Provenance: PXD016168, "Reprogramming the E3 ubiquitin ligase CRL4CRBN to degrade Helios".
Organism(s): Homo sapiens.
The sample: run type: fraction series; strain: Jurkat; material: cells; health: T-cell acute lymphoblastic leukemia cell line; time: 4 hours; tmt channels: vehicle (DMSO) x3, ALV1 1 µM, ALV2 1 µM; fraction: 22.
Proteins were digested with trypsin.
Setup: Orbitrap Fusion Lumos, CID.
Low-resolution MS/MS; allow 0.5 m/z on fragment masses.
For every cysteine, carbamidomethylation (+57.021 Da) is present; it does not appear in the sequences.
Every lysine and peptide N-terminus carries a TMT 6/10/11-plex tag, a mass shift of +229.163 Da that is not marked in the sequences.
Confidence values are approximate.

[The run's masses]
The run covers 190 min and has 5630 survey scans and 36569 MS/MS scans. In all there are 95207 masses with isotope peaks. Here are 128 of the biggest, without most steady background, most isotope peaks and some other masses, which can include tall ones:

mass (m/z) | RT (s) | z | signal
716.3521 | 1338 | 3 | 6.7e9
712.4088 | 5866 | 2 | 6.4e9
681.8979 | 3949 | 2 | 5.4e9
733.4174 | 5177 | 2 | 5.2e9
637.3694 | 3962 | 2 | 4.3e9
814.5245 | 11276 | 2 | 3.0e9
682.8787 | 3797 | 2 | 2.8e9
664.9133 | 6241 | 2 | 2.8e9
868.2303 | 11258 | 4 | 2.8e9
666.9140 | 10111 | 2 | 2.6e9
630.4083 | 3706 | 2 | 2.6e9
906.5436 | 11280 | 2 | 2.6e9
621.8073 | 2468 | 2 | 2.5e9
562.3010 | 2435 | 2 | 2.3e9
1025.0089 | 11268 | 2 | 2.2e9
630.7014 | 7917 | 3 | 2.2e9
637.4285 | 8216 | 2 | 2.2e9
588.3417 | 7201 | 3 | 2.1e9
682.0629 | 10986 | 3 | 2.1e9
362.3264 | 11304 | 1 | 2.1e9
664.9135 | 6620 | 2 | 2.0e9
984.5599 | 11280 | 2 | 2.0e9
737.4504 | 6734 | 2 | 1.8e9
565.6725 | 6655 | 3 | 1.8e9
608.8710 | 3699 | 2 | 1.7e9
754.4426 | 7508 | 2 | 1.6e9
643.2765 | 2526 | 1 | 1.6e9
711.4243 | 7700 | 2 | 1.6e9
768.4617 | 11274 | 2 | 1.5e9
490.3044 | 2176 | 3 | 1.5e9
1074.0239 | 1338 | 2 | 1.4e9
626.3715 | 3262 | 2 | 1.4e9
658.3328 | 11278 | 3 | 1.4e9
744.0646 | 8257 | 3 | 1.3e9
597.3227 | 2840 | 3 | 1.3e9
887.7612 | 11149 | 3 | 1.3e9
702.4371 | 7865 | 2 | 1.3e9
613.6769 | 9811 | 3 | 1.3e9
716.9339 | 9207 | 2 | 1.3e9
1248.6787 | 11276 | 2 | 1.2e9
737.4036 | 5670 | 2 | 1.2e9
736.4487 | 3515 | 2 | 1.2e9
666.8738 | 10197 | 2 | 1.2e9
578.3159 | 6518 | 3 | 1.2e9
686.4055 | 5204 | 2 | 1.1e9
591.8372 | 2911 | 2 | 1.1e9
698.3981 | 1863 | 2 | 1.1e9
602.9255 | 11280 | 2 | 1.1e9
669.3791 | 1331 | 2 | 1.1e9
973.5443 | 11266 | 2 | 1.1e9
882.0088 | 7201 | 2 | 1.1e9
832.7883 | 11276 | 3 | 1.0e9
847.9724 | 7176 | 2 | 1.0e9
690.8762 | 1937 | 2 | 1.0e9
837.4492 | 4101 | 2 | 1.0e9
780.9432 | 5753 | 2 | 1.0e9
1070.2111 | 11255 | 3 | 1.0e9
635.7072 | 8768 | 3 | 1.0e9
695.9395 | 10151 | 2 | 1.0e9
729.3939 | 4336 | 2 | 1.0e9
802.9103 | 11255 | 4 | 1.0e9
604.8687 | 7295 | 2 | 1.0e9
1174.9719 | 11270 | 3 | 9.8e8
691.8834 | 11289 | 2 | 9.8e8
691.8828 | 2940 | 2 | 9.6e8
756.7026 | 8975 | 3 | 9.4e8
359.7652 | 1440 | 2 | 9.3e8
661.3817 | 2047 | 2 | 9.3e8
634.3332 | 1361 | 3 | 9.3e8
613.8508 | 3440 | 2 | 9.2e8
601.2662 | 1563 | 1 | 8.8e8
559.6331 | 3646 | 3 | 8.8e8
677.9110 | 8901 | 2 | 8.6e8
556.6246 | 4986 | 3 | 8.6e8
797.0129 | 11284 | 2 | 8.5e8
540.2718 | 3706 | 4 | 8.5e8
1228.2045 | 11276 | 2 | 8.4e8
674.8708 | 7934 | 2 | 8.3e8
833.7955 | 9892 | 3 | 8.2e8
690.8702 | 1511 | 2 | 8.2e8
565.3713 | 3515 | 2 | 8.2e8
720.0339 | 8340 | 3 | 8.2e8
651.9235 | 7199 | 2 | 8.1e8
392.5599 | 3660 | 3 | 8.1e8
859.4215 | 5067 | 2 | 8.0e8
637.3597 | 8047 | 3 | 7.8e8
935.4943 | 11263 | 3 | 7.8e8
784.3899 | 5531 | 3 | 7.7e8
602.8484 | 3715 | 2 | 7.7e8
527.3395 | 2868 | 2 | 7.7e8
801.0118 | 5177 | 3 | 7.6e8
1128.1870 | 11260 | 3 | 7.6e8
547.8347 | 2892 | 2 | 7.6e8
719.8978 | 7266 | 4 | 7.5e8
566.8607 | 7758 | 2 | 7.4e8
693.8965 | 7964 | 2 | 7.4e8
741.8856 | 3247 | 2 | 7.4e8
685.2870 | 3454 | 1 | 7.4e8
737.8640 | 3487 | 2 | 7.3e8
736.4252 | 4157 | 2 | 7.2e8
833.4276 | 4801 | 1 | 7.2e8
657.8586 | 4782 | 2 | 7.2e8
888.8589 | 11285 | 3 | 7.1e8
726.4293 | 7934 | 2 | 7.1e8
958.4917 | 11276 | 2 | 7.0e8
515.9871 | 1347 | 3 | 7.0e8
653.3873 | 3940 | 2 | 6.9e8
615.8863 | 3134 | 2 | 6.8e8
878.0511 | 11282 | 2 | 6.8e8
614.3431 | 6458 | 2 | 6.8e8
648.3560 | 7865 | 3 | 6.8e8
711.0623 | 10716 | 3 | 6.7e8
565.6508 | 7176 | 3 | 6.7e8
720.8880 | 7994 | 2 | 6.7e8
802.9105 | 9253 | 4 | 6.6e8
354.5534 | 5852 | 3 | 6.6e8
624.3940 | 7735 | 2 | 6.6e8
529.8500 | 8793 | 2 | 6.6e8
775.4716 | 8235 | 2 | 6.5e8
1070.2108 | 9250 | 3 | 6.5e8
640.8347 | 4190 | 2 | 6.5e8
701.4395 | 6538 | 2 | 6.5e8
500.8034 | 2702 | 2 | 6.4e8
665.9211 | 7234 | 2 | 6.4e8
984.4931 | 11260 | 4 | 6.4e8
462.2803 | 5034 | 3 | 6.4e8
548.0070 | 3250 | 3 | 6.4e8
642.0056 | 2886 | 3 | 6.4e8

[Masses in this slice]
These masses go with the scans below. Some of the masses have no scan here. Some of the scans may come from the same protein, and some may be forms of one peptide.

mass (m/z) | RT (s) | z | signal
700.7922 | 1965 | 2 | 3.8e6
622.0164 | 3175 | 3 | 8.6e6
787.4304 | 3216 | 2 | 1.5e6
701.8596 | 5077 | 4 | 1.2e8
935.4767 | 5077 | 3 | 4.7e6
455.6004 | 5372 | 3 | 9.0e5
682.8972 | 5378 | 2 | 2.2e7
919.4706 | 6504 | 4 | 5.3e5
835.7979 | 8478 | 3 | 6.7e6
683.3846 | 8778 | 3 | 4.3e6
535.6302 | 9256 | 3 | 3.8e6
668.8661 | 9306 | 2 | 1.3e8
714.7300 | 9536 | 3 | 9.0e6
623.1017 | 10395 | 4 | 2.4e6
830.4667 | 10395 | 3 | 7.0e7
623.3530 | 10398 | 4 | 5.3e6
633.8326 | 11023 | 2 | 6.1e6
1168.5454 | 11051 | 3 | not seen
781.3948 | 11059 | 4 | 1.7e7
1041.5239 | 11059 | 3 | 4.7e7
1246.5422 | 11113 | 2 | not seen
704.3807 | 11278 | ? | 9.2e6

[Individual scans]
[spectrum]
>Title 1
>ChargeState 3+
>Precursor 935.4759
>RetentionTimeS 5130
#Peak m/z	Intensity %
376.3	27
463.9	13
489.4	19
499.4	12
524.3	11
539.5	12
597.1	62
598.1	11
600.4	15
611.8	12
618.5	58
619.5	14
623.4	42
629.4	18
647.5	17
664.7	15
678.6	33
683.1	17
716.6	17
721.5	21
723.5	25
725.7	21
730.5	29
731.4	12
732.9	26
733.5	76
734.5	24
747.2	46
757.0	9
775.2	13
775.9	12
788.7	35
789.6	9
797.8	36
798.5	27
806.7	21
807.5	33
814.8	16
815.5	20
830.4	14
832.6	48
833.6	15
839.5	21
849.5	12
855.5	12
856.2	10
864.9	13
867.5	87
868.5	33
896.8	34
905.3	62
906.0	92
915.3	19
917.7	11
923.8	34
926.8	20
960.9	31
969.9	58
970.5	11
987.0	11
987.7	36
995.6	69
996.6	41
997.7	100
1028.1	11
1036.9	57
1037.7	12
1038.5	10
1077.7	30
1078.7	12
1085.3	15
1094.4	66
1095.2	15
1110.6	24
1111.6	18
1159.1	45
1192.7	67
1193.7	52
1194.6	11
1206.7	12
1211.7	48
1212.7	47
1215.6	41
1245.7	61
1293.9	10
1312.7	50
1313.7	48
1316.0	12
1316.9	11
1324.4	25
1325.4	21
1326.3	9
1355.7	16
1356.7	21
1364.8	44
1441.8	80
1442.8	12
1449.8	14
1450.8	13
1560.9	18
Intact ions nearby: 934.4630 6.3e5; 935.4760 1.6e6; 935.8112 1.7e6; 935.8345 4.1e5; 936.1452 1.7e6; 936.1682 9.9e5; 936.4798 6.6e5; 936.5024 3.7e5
Identified fragments: y1 = 376.3 | y2 = 489.4 | y3 = 618.5 | y4 = 733.5 | y5 = 832.6 | y6 = 995.6 | y7 = 1110.6 | y8 = 1211.7 | y9 = 1312.7 | y10 = 1449.8 | y10(2+) = 725.7 | y14(2+) = 969.9 | b4 = 629.4 | b5 = 730.5 | b6 = 867.5 | b8 = 1077.7 | b8(2+) = 539.5 | b9 = 1192.7 | b9(2+) = 597.1 | b10 = 1355.7 | b10(2+) = 678.6 | b11(2+) = 747.2 | b12(2+) = 797.8 | b15(2+) = 987.0 | b16(2+) = 1036.9 | b17(2+) = 1094.4 | y3-18 = 600.4 | y5-17 = 815.5 | b6-18 = 849.5 | y3 13C = 619.5 | b5 13C = 731.4 | y4 13C = 734.5 | y5 13C = 833.6 | b6 13C = 868.5 | y6 13C = 996.6 | b8 13C = 1078.7 | y7 13C = 1111.6 | b9 13C = 1193.7 | y9 13C = 1313.7 | y10 13C = 1450.8
ID: ENGVTHPIDYHTTDYVDEIK (confidence 99%)
From: Synaptic vesicle membrane protein VAT-1 homolog (VAT1, Q99536)

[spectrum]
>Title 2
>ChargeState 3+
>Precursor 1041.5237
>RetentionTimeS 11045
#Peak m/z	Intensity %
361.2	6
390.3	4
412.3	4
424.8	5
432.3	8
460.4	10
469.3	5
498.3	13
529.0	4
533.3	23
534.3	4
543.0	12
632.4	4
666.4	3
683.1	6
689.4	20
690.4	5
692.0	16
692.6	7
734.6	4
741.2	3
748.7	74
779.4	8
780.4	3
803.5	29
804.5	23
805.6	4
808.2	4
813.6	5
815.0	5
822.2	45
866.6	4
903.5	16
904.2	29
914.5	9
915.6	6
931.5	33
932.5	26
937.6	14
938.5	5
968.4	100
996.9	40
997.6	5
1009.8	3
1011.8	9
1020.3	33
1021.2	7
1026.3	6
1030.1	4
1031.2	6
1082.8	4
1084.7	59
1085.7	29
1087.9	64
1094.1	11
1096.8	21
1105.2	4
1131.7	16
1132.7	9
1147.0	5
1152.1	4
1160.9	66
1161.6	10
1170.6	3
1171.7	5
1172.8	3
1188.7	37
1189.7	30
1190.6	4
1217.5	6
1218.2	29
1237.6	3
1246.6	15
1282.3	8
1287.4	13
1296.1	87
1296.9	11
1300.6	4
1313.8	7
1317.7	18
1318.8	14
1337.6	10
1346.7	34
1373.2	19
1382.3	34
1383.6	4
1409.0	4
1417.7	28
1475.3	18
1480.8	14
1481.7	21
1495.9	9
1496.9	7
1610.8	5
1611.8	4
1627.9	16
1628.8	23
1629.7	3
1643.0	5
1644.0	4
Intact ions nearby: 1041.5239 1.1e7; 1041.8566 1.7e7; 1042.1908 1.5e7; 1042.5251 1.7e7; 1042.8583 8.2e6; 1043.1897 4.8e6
Identified fragments: y4 = 432.3 | y5 = 533.3 | y6 = 632.4 | y7 = 689.4 | y8 = 803.5 | y9 = 931.5 | y11 = 1131.7 | y12 = 1188.7 | y13 = 1317.7 | y14 = 1480.8 | y15 = 1627.9 | y19(2+) = 1020.3 | b2 = 498.3 | b4 = 666.4 | b5 = 779.4 | b5(2+) = 390.3 | b6 = 866.6 | b7 = 937.6 | b7(2+) = 469.3 | b8 = 1084.7 | b8(2+) = 543.0 | b11(2+) = 692.0 | b12 = 1495.9 | b12(2+) = 748.7 | b13 = 1643.0 | b13(2+) = 822.2 | b14(2+) = 903.5 | b15(2+) = 968.4 | b16(2+) = 996.9 | b18(2+) = 1096.8 | b19(2+) = 1160.9 | b21(2+) = 1246.6 | b22(2+) = 1296.1 | b23(2+) = 1346.7 | b25(2+) = 1417.7 | y9-17 = 914.5 | y12-18 = 1170.6 | y12-17 = 1171.7 | y13-17 = 1300.6 | y15-17 = 1610.8 | y5 13C = 534.3 | y7 13C = 690.4 | b5 13C = 780.4 | y9-17 13C = 915.6 | b7 13C = 938.5 | b8 13C = 1085.7 | y11 13C = 1132.7 | y12 13C = 1189.7 | y13 13C = 1318.8 | b12 13C = 1496.9 | y15-17 13C = 1611.8 | b13 13C = 1644.0
ID: MHPALSAFPSNIFYEGSLQNGVTAADR (confidence 99%)
From: Regulator of nonsense transcripts 1 (UPF1, Q92900)

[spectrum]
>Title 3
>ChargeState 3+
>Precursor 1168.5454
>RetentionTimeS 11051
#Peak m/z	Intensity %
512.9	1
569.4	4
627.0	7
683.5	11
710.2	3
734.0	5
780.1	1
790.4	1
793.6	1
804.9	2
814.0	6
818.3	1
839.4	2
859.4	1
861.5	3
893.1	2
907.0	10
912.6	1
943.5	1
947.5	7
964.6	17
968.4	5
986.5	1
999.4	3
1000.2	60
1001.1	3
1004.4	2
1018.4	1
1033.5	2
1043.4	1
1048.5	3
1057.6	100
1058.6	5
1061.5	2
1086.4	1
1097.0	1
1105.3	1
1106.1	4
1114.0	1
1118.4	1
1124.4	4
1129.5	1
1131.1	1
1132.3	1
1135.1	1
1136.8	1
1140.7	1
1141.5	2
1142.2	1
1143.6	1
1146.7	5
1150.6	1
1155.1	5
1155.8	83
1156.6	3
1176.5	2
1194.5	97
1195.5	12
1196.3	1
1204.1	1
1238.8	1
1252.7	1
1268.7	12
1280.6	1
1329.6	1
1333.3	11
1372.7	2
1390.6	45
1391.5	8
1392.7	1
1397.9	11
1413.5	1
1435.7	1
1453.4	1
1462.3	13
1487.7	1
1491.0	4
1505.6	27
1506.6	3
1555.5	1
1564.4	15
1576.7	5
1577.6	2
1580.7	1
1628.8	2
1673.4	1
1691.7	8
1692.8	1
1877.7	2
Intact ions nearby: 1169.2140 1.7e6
Identified fragments: y7 = 710.2 | y9 = 968.4 | y11 = 1194.5 | y13 = 1390.6 | y14 = 1505.6 | y15 = 1576.7 | y16 = 1691.7 | y17 = 1877.7 | b6(2+) = 569.4 | b7(2+) = 627.0 | b9(2+) = 734.0 | b10(2+) = 814.0 | b11(2+) = 907.0 | b12(2+) = 964.6 | b13(2+) = 1000.2 | b14(2+) = 1057.6 | b15(2+) = 1106.1 | b16(2+) = 1155.8 | b18(2+) = 1268.7 | b19(2+) = 1333.3 | b20(2+) = 1397.9 | b21(2+) = 1462.3 | b22(2+) = 1491.0 | b23(2+) = 1564.4 | b24(2+) = 1628.8 | y11-18 = 1176.5 | b14-18(2+) = 1048.5 | b16-18(2+) = 1146.7 | b2-18 or b8(2+) = 683.5 | y11 13C = 1195.5 | y13 13C = 1391.5 | y14 13C = 1506.6 | y15 13C = 1577.6 | y16 13C = 1692.8
ID: NKPPEIDITCWDADPVPEEEEGFEGGD (confidence 99%)
From: Drebrin (DBN1, Q16643)

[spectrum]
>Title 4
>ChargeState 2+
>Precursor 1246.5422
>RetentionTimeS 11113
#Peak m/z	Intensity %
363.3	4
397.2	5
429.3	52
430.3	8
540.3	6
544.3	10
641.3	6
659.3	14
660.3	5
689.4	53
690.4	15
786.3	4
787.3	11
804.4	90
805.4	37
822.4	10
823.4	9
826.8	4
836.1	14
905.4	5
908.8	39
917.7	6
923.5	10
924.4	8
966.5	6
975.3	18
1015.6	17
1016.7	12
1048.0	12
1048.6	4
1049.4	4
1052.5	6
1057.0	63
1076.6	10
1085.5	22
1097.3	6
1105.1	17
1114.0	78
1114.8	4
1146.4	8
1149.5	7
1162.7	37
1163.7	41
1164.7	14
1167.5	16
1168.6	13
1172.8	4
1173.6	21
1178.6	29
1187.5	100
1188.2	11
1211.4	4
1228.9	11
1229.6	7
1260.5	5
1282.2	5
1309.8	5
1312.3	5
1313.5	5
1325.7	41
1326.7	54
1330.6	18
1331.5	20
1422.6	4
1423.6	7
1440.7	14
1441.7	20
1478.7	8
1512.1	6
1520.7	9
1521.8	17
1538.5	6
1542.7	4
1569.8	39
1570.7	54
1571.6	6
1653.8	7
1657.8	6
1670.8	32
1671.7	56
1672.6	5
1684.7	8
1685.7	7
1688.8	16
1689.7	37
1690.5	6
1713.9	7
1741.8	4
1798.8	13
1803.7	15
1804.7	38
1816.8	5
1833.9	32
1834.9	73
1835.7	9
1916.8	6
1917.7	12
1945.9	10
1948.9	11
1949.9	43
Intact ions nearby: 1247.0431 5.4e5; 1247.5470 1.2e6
Identified fragments: y5 = 544.3 | y6 = 659.3 | y7 = 822.4 | y8 = 923.5 | y9 = 1052.5 | y10 = 1167.5 | y11 = 1330.6 | y14 = 1688.8 | y15 = 1803.7 | b2 = 429.3 | b4 = 689.4 | b5 = 804.4 | b7 = 1015.6 | b8 = 1162.7 | b9 = 1325.7 | b10 = 1440.7 | b11 = 1569.8 | b12 = 1670.8 | b13 = 1833.9 | b14 = 1948.9 | y4-18 = 363.3 | y6-18 = 641.3 | y8-18 = 905.4 | y10-18 = 1149.5 | y14-17 = 1671.7 | b5-18 = 786.3 | b5-17 = 787.3 | b10-18 = 1422.6 | b12-17 = 1653.8 | b13-17 = 1816.8 | b2 13C = 430.3 | y6 13C = 660.3 | b4 13C = 690.4 | b5 13C = 805.4 | b7 13C = 1016.7 | y10 13C = 1168.6 | y14-17 13C = 1672.6
ID: AQPYDPNFYDETYDYGGFT (confidence 99%)
From: Heterogeneous nuclear ribonucleoprotein K (HNRNPK, P61978)

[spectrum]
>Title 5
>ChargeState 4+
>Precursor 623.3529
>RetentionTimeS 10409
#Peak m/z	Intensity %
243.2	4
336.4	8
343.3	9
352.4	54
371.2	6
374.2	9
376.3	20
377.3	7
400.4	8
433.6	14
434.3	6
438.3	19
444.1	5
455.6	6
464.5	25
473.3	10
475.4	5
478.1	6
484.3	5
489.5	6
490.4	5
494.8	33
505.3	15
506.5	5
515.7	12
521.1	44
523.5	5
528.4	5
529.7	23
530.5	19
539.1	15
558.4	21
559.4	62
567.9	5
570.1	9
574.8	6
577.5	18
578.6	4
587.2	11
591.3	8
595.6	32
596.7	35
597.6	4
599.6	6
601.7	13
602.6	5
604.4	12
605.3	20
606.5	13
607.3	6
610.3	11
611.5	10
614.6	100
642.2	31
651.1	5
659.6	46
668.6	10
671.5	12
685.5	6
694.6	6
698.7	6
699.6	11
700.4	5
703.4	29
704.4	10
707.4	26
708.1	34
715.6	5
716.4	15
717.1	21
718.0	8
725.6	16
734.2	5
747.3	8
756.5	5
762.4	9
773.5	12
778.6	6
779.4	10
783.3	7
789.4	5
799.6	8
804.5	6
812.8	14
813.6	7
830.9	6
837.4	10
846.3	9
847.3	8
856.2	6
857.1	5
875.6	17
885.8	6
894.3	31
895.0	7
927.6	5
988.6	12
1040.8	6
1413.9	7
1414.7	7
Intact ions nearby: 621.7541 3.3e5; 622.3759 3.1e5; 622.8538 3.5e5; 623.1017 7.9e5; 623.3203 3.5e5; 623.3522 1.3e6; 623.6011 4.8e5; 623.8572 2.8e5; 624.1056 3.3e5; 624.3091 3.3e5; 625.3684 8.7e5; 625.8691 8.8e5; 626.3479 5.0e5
Identified fragments: y1 = 376.3 | y2 = 505.3 | y4 = 703.4 | y4(2+) = 352.4 | y7(2+) = 539.1 | y8(2+) = 604.4 | y9(2+) = 668.6 | y10(2+) = 725.6 | y12(2+) = 846.3 | b1 = 343.3 | b3 = 558.4 | b4 = 671.5 | b5 = 799.6 | b6 = 927.6 | b6(2+) = 464.5 | b7 = 1040.8 | b7(2+) = 521.1 | b9(2+) = 642.2 | b10 = 1413.9 | b10(2+) = 707.4 | b12(2+) = 812.8 | b13(2+) = 894.3 | y4-18 = 685.5 | y8-18(2+) = 595.6 | y9-18(2+) = 659.6 | y1 13C = 377.3 | y2 13C = 506.5 | y4 13C = 704.4 | b10 13C = 1414.7
ID: ISQIQQLNQMPLYPTEK as its M+1 isotope (confidence 98%)
From: RNA helicase aquarius (AQR, O60306)

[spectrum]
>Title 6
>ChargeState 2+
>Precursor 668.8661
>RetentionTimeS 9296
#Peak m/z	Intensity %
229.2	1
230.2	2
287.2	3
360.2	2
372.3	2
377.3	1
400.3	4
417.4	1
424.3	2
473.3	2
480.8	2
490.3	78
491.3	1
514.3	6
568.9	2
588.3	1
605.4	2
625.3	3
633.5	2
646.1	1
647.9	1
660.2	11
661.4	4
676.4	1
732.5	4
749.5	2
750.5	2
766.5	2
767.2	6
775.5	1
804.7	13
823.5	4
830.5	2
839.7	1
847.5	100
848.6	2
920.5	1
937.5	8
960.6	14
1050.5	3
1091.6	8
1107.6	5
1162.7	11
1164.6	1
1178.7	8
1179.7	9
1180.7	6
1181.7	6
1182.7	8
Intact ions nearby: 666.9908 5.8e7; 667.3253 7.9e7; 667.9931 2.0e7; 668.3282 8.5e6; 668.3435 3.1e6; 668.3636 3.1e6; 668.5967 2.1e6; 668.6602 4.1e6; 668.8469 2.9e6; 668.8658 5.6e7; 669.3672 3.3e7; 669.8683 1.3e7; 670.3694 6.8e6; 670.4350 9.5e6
Identified fragments: y3 = 377.3 | y4 = 490.3 | y5 = 605.4 | y7 = 823.5 | y8 = 937.5 | y9 = 1050.5 | b1 = 287.2 | b2 = 400.3 | b3 = 514.3 | b5 = 732.5 | b6 = 847.5 | b7 = 960.6 | b8 = 1091.6 | b9 = 1162.7 | y3-17 = 360.2 | b6-17 = 830.5 | a2 = 372.3 | a4 = 633.5 | prec-18(2+) = 660.2 | y4 13C = 491.3 | b6 13C = 848.6
ID: GLNFADLMAR (confidence 99%)
From: Synaptic vesicle membrane protein VAT-1 homolog (VAT1, Q99536)

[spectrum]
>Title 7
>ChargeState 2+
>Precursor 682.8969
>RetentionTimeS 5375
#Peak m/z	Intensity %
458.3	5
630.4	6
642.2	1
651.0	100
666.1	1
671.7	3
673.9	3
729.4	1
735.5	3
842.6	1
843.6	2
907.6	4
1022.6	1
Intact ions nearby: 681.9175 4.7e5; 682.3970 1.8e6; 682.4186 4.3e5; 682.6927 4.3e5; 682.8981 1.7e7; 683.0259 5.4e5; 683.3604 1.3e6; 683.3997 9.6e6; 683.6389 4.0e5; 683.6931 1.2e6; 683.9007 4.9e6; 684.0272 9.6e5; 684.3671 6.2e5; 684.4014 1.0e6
Identified fragments: y4 = 735.5 | y6 = 907.6 | b2 = 458.3 | b4 = 630.4 | b5 = 729.4 | b6 = 842.6 | prec-18(2+) = 673.9
ID: LDGDVLM[Oxidation]K (confidence 90%)
From: Protein LLP homolog (LLPH, Q9BRT6)

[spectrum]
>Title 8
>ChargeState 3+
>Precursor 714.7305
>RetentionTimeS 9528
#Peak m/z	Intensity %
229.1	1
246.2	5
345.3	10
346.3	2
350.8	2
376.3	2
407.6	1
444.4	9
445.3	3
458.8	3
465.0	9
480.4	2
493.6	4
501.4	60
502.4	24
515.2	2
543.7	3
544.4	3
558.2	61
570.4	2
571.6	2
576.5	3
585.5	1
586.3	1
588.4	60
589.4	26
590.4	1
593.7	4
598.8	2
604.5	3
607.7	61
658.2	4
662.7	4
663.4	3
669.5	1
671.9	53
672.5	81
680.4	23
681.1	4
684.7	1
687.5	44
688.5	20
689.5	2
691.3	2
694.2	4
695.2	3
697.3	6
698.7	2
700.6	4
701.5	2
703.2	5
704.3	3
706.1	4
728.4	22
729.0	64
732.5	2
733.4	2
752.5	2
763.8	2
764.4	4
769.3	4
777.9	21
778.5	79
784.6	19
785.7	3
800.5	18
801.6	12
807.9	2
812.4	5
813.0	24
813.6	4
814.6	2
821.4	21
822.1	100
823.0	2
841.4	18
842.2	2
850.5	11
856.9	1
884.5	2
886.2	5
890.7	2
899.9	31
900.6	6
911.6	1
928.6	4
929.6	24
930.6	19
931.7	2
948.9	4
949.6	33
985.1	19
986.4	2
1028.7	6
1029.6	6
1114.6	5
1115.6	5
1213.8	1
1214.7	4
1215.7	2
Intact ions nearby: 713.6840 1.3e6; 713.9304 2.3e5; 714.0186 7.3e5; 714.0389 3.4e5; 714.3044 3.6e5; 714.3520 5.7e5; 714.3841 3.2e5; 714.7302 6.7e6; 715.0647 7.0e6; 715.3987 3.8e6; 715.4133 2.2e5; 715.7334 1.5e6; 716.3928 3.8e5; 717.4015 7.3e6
Identified fragments: y2 = 246.2 | y3 = 345.3 | y4 = 444.4 | y5 = 501.4 | y6 = 588.4 | y7 = 687.5 | y8 = 800.5 | y9 = 929.6 | y10 = 1028.7 | y12 = 1214.7 | b4 = 700.6 | b5 = 813.6 | b6 = 928.6 | b6(2+) = 465.0 | b8 = 1114.6 | b8(2+) = 558.2 | b10(2+) = 671.9 | b11(2+) = 728.4 | b12(2+) = 777.9 | b13(2+) = 821.4 | b15(2+) = 899.9 | a6 = 900.6 | b9(2+) or y12(2+) = 607.7 | y4 13C = 445.3 | y5 13C = 502.4 | y6 13C = 589.4 | y7 13C = 688.5 | b4 13C = 701.5 | b5 13C = 814.6 | y12 13C = 1215.7
ID: HLGYLDGEVELVSGVVAR (confidence 99%)
From: Synaptic vesicle membrane protein VAT-1 homolog (VAT1, Q99536)

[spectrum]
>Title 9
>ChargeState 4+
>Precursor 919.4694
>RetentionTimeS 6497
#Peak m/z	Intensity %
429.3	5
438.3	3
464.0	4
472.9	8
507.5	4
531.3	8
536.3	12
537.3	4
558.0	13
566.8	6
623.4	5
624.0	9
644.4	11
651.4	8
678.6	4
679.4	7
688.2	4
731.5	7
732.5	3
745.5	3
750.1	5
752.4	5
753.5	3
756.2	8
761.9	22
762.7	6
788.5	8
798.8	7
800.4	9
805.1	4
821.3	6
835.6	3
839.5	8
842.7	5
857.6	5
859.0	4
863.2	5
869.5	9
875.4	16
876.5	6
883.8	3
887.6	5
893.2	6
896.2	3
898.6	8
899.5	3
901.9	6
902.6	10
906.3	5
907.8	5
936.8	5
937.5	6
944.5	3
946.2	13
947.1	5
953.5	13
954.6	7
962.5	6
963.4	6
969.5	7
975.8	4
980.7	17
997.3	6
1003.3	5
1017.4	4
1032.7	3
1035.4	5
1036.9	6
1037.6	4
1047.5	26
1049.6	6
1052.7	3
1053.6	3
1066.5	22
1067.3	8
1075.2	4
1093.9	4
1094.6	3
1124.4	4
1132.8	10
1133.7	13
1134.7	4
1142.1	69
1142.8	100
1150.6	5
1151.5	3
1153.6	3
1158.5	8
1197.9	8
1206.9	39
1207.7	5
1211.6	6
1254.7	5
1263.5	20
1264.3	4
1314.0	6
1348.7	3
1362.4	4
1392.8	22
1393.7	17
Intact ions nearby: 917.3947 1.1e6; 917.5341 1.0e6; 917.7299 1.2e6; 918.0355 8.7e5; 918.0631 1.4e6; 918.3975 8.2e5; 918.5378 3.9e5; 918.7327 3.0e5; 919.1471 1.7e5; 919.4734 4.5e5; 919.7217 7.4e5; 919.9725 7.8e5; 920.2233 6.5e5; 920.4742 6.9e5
Identified fragments: y2 = 536.3 | y3 = 651.4 | y4 = 752.4 | y5 = 839.5 | y6 = 953.5 | y8 = 1153.6 | y16(2+) = 980.7 | y19(2+) = 1142.1 | y19(3+) = 761.9 | y20(2+) = 1206.9 | b3 = 531.3 | b4 = 644.4 | b5 = 731.5 | b6 = 788.5 | b8 = 962.5 | b9 = 1049.6 | b10 = 1150.6 | b12 = 1392.8 | b29(3+) = 1047.5 | b8-18 = 944.5 | b7 or b24(3+) = 875.4 | y2 13C = 537.3 | b5 13C = 732.5 | y4 13C = 753.5 | y6 13C = 954.6 | b10 13C = 1151.5 | b12 13C = 1393.7
ID: TAELSGSSSTLEPIISSSAHHVTTVNSTN[Deamidated]CK (confidence 98%)
From: Nuclear pore complex protein Nup153 (NUP153, P49790)

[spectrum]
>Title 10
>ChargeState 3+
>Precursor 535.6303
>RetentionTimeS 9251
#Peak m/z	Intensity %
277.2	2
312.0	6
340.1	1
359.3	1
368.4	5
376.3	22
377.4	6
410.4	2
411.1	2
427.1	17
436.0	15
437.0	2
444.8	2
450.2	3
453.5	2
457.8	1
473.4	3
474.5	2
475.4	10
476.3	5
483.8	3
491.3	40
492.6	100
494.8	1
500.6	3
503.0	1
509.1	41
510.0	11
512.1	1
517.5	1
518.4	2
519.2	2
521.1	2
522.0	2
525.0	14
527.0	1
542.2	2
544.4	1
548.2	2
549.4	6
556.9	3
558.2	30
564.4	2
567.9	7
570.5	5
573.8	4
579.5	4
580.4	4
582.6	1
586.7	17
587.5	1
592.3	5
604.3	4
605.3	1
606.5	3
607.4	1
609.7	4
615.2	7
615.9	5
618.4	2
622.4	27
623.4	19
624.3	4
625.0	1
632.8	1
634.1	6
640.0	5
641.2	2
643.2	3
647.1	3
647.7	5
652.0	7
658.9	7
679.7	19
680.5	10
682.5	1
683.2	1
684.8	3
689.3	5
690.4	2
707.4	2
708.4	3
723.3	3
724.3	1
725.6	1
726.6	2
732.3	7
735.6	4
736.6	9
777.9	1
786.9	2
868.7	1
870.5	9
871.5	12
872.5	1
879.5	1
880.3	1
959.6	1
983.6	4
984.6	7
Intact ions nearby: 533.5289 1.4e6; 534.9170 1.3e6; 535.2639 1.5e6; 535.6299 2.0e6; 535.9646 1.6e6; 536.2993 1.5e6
Identified fragments: y1 = 376.3 | y2 = 491.3 | y3 = 622.4 | b5 = 707.4 | b6 = 870.5 | b6(2+) = 436.0 | b7 = 983.6 | b7(2+) = 492.6 | b8(2+) = 558.2 | y3-18 = 604.3 | b6-18(2+) = 427.1 | y3-18 13C = 605.3
ID: FSAATYLMDK (confidence 99%)
From: Rab3 GTPase-activating protein non-catalytic subunit (RAB3GAP2, Q9H2M9)

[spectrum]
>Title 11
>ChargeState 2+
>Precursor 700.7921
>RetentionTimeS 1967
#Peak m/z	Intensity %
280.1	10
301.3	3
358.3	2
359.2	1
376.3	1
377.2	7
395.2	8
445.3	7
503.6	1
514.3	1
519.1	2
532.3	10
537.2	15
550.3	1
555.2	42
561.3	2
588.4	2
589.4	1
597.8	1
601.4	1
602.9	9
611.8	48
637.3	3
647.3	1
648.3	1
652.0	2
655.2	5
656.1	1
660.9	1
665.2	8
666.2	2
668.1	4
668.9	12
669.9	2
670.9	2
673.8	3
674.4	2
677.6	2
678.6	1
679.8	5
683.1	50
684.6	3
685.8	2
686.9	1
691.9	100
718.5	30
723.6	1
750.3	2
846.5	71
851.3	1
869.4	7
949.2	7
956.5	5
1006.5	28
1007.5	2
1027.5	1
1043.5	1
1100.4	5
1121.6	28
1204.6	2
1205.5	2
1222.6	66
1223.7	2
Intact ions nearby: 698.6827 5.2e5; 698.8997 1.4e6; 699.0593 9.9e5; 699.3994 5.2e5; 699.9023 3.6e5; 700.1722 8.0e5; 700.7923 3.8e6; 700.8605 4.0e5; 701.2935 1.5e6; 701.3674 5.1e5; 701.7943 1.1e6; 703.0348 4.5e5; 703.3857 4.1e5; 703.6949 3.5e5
Identified fragments: y2 = 280.1 | y3 = 395.2 | y4 = 555.2 | y5 = 683.1 | y6 = 869.4 | y7 = 956.5 | y9 = 1100.4 | b1 = 301.3 | b3 = 445.3 | b4 = 532.3 | b5 = 718.5 | b6 = 846.5 | b7 = 1006.5 | b8 = 1121.6 | b9 = 1222.6 | y3-18 = 377.2 | y4-18 = 537.2 | y5-18 = 665.2 | b9-18 = 1204.6 | prec-18(2+) = 691.9 | b7 13C = 1007.5 | b9 13C = 1223.7
ID: AGSSWQCDTC (confidence 99%)
From: Nuclear pore complex protein Nup153 (NUP153, P49790)

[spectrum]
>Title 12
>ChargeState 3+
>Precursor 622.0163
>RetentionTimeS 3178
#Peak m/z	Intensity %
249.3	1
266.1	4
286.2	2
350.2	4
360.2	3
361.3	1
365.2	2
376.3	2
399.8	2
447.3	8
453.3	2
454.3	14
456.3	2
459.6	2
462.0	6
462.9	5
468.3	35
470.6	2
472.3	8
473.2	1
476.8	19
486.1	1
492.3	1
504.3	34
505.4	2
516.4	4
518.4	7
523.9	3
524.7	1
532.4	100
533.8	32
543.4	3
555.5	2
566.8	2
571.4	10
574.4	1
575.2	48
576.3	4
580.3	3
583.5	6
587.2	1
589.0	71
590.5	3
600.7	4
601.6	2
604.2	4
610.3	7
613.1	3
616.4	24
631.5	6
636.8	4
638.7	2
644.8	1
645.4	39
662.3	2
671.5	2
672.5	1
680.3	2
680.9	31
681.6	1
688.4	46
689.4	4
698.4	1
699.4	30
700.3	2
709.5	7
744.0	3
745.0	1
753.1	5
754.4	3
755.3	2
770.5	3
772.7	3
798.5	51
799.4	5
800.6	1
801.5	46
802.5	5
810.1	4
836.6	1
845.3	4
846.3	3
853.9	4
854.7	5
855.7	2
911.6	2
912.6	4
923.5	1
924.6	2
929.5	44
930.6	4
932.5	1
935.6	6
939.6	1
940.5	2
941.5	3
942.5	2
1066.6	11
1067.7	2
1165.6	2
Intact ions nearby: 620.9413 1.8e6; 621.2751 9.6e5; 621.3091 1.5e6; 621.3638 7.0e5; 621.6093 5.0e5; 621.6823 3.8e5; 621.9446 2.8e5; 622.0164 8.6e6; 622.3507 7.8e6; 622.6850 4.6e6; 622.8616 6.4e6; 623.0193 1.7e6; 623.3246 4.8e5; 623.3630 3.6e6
Identified fragments: y4 = 360.2 | y5 = 447.3 | y6 = 504.3 | y7 = 575.2 | y8 = 688.4 | y9 = 801.5 | y10 = 929.5 | y11 = 1066.6 | y11(2+) = 533.8 | y12(2+) = 583.5 | b4 = 472.3 | b5 = 571.4 | b6 = 699.4 | b7 = 798.5 | b8 = 935.6 | b8(2+) = 468.3 | b9(2+) = 532.4 | b10(2+) = 589.0 | b11(2+) = 645.4 | b12(2+) = 680.9 | b13(2+) = 709.5 | b16(2+) = 810.1 | y10-18 = 911.6 | y10-17 = 912.6 | b4-18 = 454.3 | prec-18(3+) = 616.4 | b4 13C = 473.2 | y6 13C = 505.4 | y7 13C = 576.3 | y8 13C = 689.4 | b6 13C = 700.3 | b7 13C = 799.4 | y9 13C = 802.5 | y10 13C = 930.6 | y11 13C = 1067.7
ID: GGAGVQVHQLLAGSGGAR (confidence 99%)
From: E3 ISG15--protein ligase HERC5 (HERC5, Q9UII4)

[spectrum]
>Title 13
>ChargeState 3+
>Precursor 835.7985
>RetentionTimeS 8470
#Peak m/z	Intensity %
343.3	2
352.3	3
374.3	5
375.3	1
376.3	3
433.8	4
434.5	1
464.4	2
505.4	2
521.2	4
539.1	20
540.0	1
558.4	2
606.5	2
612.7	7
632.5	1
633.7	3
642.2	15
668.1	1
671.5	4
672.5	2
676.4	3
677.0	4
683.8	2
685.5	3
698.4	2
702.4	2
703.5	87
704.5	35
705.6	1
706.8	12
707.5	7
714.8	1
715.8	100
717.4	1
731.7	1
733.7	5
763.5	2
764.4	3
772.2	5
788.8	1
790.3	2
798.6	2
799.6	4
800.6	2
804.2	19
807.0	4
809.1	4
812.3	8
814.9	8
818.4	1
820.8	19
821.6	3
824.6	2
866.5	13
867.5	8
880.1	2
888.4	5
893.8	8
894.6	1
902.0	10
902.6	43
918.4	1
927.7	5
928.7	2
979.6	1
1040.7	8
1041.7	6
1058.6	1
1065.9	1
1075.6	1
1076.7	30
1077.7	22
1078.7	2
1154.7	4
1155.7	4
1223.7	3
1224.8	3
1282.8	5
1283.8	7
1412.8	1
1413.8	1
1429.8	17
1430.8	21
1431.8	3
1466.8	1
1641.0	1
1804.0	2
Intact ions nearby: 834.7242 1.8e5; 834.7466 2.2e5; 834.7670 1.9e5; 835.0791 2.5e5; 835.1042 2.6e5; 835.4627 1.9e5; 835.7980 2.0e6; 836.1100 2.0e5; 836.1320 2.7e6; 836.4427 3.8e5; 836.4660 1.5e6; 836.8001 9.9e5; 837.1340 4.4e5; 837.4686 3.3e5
Identified fragments: y1 = 376.3 | y4 = 703.5 | y4(2+) = 352.3 | y5 = 866.5 | y5(2+) = 433.8 | y7 = 1076.7 | y7(2+) = 539.1 | y8 = 1223.7 | y8(2+) = 612.7 | y9(2+) = 676.4 | y10(2+) = 733.7 | b1 = 343.3 | b3 = 558.4 | b4 = 671.5 | b5 = 799.6 | b6 = 927.7 | b7 = 1040.7 | b8 = 1154.7 | b9 = 1282.8 | b9(2+) = 642.2 | b10 = 1429.8 | b10(2+) = 715.8 | b12(2+) = 820.8 | b13(2+) = 902.0 | y4-18 = 685.5 | b10-18(2+) or b10-17(2+) = 706.8 | y4 13C = 704.5 | b5 13C = 800.6 | y5 13C = 867.5 | b6 13C = 928.7 | b7 13C = 1041.7 | y7 13C = 1077.7 | b8 13C = 1155.7
ID: ISQIQQLNQM[Oxidation]PLYPTEK (confidence 99%)
From: RNA helicase aquarius (AQR, O60306)

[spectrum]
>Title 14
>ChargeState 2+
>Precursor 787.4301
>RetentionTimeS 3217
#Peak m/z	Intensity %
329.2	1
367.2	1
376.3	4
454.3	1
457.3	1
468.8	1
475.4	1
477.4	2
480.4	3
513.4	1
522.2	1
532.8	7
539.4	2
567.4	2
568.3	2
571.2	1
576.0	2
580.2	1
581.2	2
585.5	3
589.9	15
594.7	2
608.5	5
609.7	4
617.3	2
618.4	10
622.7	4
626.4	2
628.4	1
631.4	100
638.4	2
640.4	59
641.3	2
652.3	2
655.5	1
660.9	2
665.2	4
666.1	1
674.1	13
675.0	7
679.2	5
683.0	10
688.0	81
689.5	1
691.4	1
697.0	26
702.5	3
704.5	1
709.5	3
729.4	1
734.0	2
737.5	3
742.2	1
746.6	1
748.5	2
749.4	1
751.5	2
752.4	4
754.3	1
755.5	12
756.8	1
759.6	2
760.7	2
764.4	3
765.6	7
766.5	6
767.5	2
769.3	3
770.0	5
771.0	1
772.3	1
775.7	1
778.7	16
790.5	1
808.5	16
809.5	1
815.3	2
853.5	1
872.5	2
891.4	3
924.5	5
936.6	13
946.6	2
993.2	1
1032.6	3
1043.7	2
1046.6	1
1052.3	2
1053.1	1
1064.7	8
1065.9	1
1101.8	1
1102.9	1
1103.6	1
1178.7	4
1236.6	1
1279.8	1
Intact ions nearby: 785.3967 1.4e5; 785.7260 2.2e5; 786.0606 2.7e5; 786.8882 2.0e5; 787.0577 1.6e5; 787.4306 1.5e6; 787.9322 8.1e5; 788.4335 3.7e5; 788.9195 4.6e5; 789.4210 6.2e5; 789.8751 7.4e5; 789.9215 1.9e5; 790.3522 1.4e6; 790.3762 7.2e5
Identified fragments: y1 = 376.3 | y6 = 936.6 | b2 = 480.4 | b3 = 567.4 | b4 = 638.4 | b5 = 709.5 | a3 = 539.4 | prec-18(2+) = 778.7
ID: HLSAACQSNK (confidence 25%); or something else (confidence 75%)
From: Ras-specific guanine nucleotide-releasing factor RalGPS2 (RALGPS2, Q86X27), if the peptide is right

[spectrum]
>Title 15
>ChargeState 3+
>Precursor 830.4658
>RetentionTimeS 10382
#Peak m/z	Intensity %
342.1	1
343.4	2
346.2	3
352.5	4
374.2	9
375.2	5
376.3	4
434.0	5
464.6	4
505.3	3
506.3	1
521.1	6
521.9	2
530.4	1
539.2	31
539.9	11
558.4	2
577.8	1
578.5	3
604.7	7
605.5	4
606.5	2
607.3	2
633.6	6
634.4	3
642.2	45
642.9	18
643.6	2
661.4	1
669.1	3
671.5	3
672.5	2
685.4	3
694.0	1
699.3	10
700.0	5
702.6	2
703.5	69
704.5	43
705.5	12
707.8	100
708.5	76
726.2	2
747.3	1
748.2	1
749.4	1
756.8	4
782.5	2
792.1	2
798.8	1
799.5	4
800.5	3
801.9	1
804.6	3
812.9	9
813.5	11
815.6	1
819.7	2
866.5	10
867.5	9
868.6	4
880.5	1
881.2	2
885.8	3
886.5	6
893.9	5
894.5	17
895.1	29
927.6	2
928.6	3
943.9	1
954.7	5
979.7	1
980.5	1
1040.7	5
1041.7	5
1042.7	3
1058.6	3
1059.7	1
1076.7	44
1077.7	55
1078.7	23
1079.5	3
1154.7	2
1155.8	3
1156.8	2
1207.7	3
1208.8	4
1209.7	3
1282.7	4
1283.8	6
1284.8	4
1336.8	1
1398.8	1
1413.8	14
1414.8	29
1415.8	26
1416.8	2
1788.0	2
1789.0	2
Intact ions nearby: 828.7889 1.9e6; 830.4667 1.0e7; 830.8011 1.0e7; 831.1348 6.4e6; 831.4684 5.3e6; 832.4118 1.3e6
Relative to scan 13, this peptide measures about 16.00 Da lighter. The peaks in common include scan 13's b8, b9, b9(2+), y4, y5, y5(2+), y7 and y7(2+). Shifted by that mass, divided by the ion's charge: that scan's b10 to 1413.8, b10(2+) to 707.8, b12(2+) to 812.9, y8 to 1207.7, y8(2+) to 604.7.
Identified fragments: y2 = 505.3 | y4 = 703.5 | y5 = 866.5 | y5(2+) = 434.0 | y7 = 1076.7 | y7(2+) = 539.2 | y8 = 1207.7 | y8(2+) = 604.7 | b1 = 343.4 | b4 = 671.5 | b5 = 799.5 | b6 = 927.6 | b7 = 1040.7 | b8 = 1154.7 | b9 = 1282.7 | b9(2+) = 642.2 | b10 = 1413.8 | b10(2+) = 707.8 | b12(2+) = 812.9 | y4-18 = 685.4 | y7-18 = 1058.6 | y2 13C = 506.3 | b5 13C = 800.5 | y7-18 13C = 1059.7
ID: ISQIQQLNQMPLYPTEK (confidence 99%)
From: RNA helicase aquarius (AQR, O60306)

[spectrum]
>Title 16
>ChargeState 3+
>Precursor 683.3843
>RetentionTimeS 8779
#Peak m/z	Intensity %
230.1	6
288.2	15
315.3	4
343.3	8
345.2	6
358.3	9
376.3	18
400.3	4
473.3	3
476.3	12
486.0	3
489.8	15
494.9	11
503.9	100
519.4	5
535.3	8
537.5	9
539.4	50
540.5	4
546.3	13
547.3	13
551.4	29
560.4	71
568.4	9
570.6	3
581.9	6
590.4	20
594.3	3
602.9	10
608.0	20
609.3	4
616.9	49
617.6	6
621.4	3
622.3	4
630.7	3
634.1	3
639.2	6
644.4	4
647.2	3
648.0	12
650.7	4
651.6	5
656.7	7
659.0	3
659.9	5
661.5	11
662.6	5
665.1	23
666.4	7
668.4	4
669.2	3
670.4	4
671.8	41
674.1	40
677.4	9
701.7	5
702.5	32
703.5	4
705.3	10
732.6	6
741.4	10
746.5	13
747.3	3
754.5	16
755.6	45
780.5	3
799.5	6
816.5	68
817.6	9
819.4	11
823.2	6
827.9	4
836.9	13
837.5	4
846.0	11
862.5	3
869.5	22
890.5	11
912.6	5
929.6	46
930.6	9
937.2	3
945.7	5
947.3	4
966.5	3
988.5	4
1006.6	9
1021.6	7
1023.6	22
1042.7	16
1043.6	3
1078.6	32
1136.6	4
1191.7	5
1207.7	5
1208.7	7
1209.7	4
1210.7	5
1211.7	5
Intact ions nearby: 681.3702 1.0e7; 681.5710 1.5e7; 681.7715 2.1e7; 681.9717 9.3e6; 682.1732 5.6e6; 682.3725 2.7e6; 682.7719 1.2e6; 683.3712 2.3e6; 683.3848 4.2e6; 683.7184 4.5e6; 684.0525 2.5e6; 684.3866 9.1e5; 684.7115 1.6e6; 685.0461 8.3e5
Identified fragments: y1 = 376.3 | y2 = 539.4 | y3 = 702.5 | y4 = 816.5 | y5 = 929.6 | y6 = 1042.7 | y7(2+) = 590.4 | y8(2+) = 648.0 | y9(2+) = 741.4 | y11(2+) = 846.0 | b1 = 358.3 | b3 = 568.4 | b4 = 754.5 | b5 = 869.5 | b6 = 1006.6 | b6(2+) = 503.9 | b7(2+) = 560.4 | b8(2+) = 616.9 | b9(2+) = 674.1 | b10(2+) = 755.6 | b11(2+) = 836.9 | b6-18 = 988.5 | b6-18(2+) = 494.9 | b8-18(2+) = 608.0 | b9-18(2+) = 665.1 | b10-18(2+) = 746.5 | b3-17 or b7-18(2+) = 551.4 | prec-18(3+) = 677.4 | y3 13C = 703.5 | y4 13C = 817.6 | y5 13C = 930.6 | y6 13C = 1043.6
ID: QPLWN[Deamidated]HLLNYYK (confidence 99%)
From: Regulator of nonsense transcripts 1 (UPF1, Q92900)

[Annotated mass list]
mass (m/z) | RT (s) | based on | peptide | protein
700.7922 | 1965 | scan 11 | AGSSWQCDTC | NUP153
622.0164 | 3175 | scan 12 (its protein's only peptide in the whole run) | GGAGVQVHQLLAGSGGAR | HERC5 (rests on one peptide)
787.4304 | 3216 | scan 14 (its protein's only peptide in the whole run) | HLSAACQSNK (only a guess) | RALGPS2, if the peptide is right (rests on one peptide)
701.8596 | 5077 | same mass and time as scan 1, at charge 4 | ENGVTHPIDYHTTDYVDEIK | VAT1
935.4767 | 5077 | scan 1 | ENGVTHPIDYHTTDYVDEIK | VAT1
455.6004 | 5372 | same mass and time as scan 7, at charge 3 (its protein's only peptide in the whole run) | LDGDVLM[Oxidation]K | LLPH (rests on one peptide)
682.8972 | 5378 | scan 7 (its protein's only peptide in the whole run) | LDGDVLM[Oxidation]K | LLPH (rests on one peptide)
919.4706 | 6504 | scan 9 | TAELSGSSSTLEPIISSSAHHVTTVNSTN[Deamidated]CK | NUP153
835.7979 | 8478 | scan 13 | ISQIQQLNQM[Oxidation]PLYPTEK | AQR
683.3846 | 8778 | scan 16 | QPLWN[Deamidated]HLLNYYK | UPF1
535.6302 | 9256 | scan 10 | FSAATYLMDK | RAB3GAP2
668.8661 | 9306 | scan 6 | GLNFADLMAR | VAT1
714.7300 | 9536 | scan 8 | HLGYLDGEVELVSGVVAR | VAT1
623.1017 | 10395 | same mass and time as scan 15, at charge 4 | ISQIQQLNQMPLYPTEK | AQR
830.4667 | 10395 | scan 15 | ISQIQQLNQMPLYPTEK | AQR
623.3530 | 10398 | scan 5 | ISQIQQLNQMPLYPTEK as its M+1 isotope | AQR
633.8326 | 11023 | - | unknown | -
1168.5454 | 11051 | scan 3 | NKPPEIDITCWDADPVPEEEEGFEGGD | DBN1
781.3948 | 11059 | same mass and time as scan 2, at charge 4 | MHPALSAFPSNIFYEGSLQNGVTAADR | UPF1
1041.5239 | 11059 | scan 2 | MHPALSAFPSNIFYEGSLQNGVTAADR | UPF1
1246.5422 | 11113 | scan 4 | AQPYDPNFYDETYDYGGFT | HNRNPK
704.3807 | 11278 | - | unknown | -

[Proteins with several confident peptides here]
- Scans 1, 6 and 8: 3 peptides of Synaptic vesicle membrane protein VAT-1 homolog (VAT1, Q99536). These scans cover residues 87-96, 231-250 and 327-344 of its 393 residues.
- Scans 2 and 16: 2 peptides of Regulator of nonsense transcripts 1 (UPF1, Q92900). These scans cover residues 715-741 and 893-904 of its 1129 residues.
- Scans 9 and 11: 2 peptides of Nuclear pore complex protein Nup153 (NUP153, P49790). These scans cover residues 556-586 and 658-667 of its 1475 residues.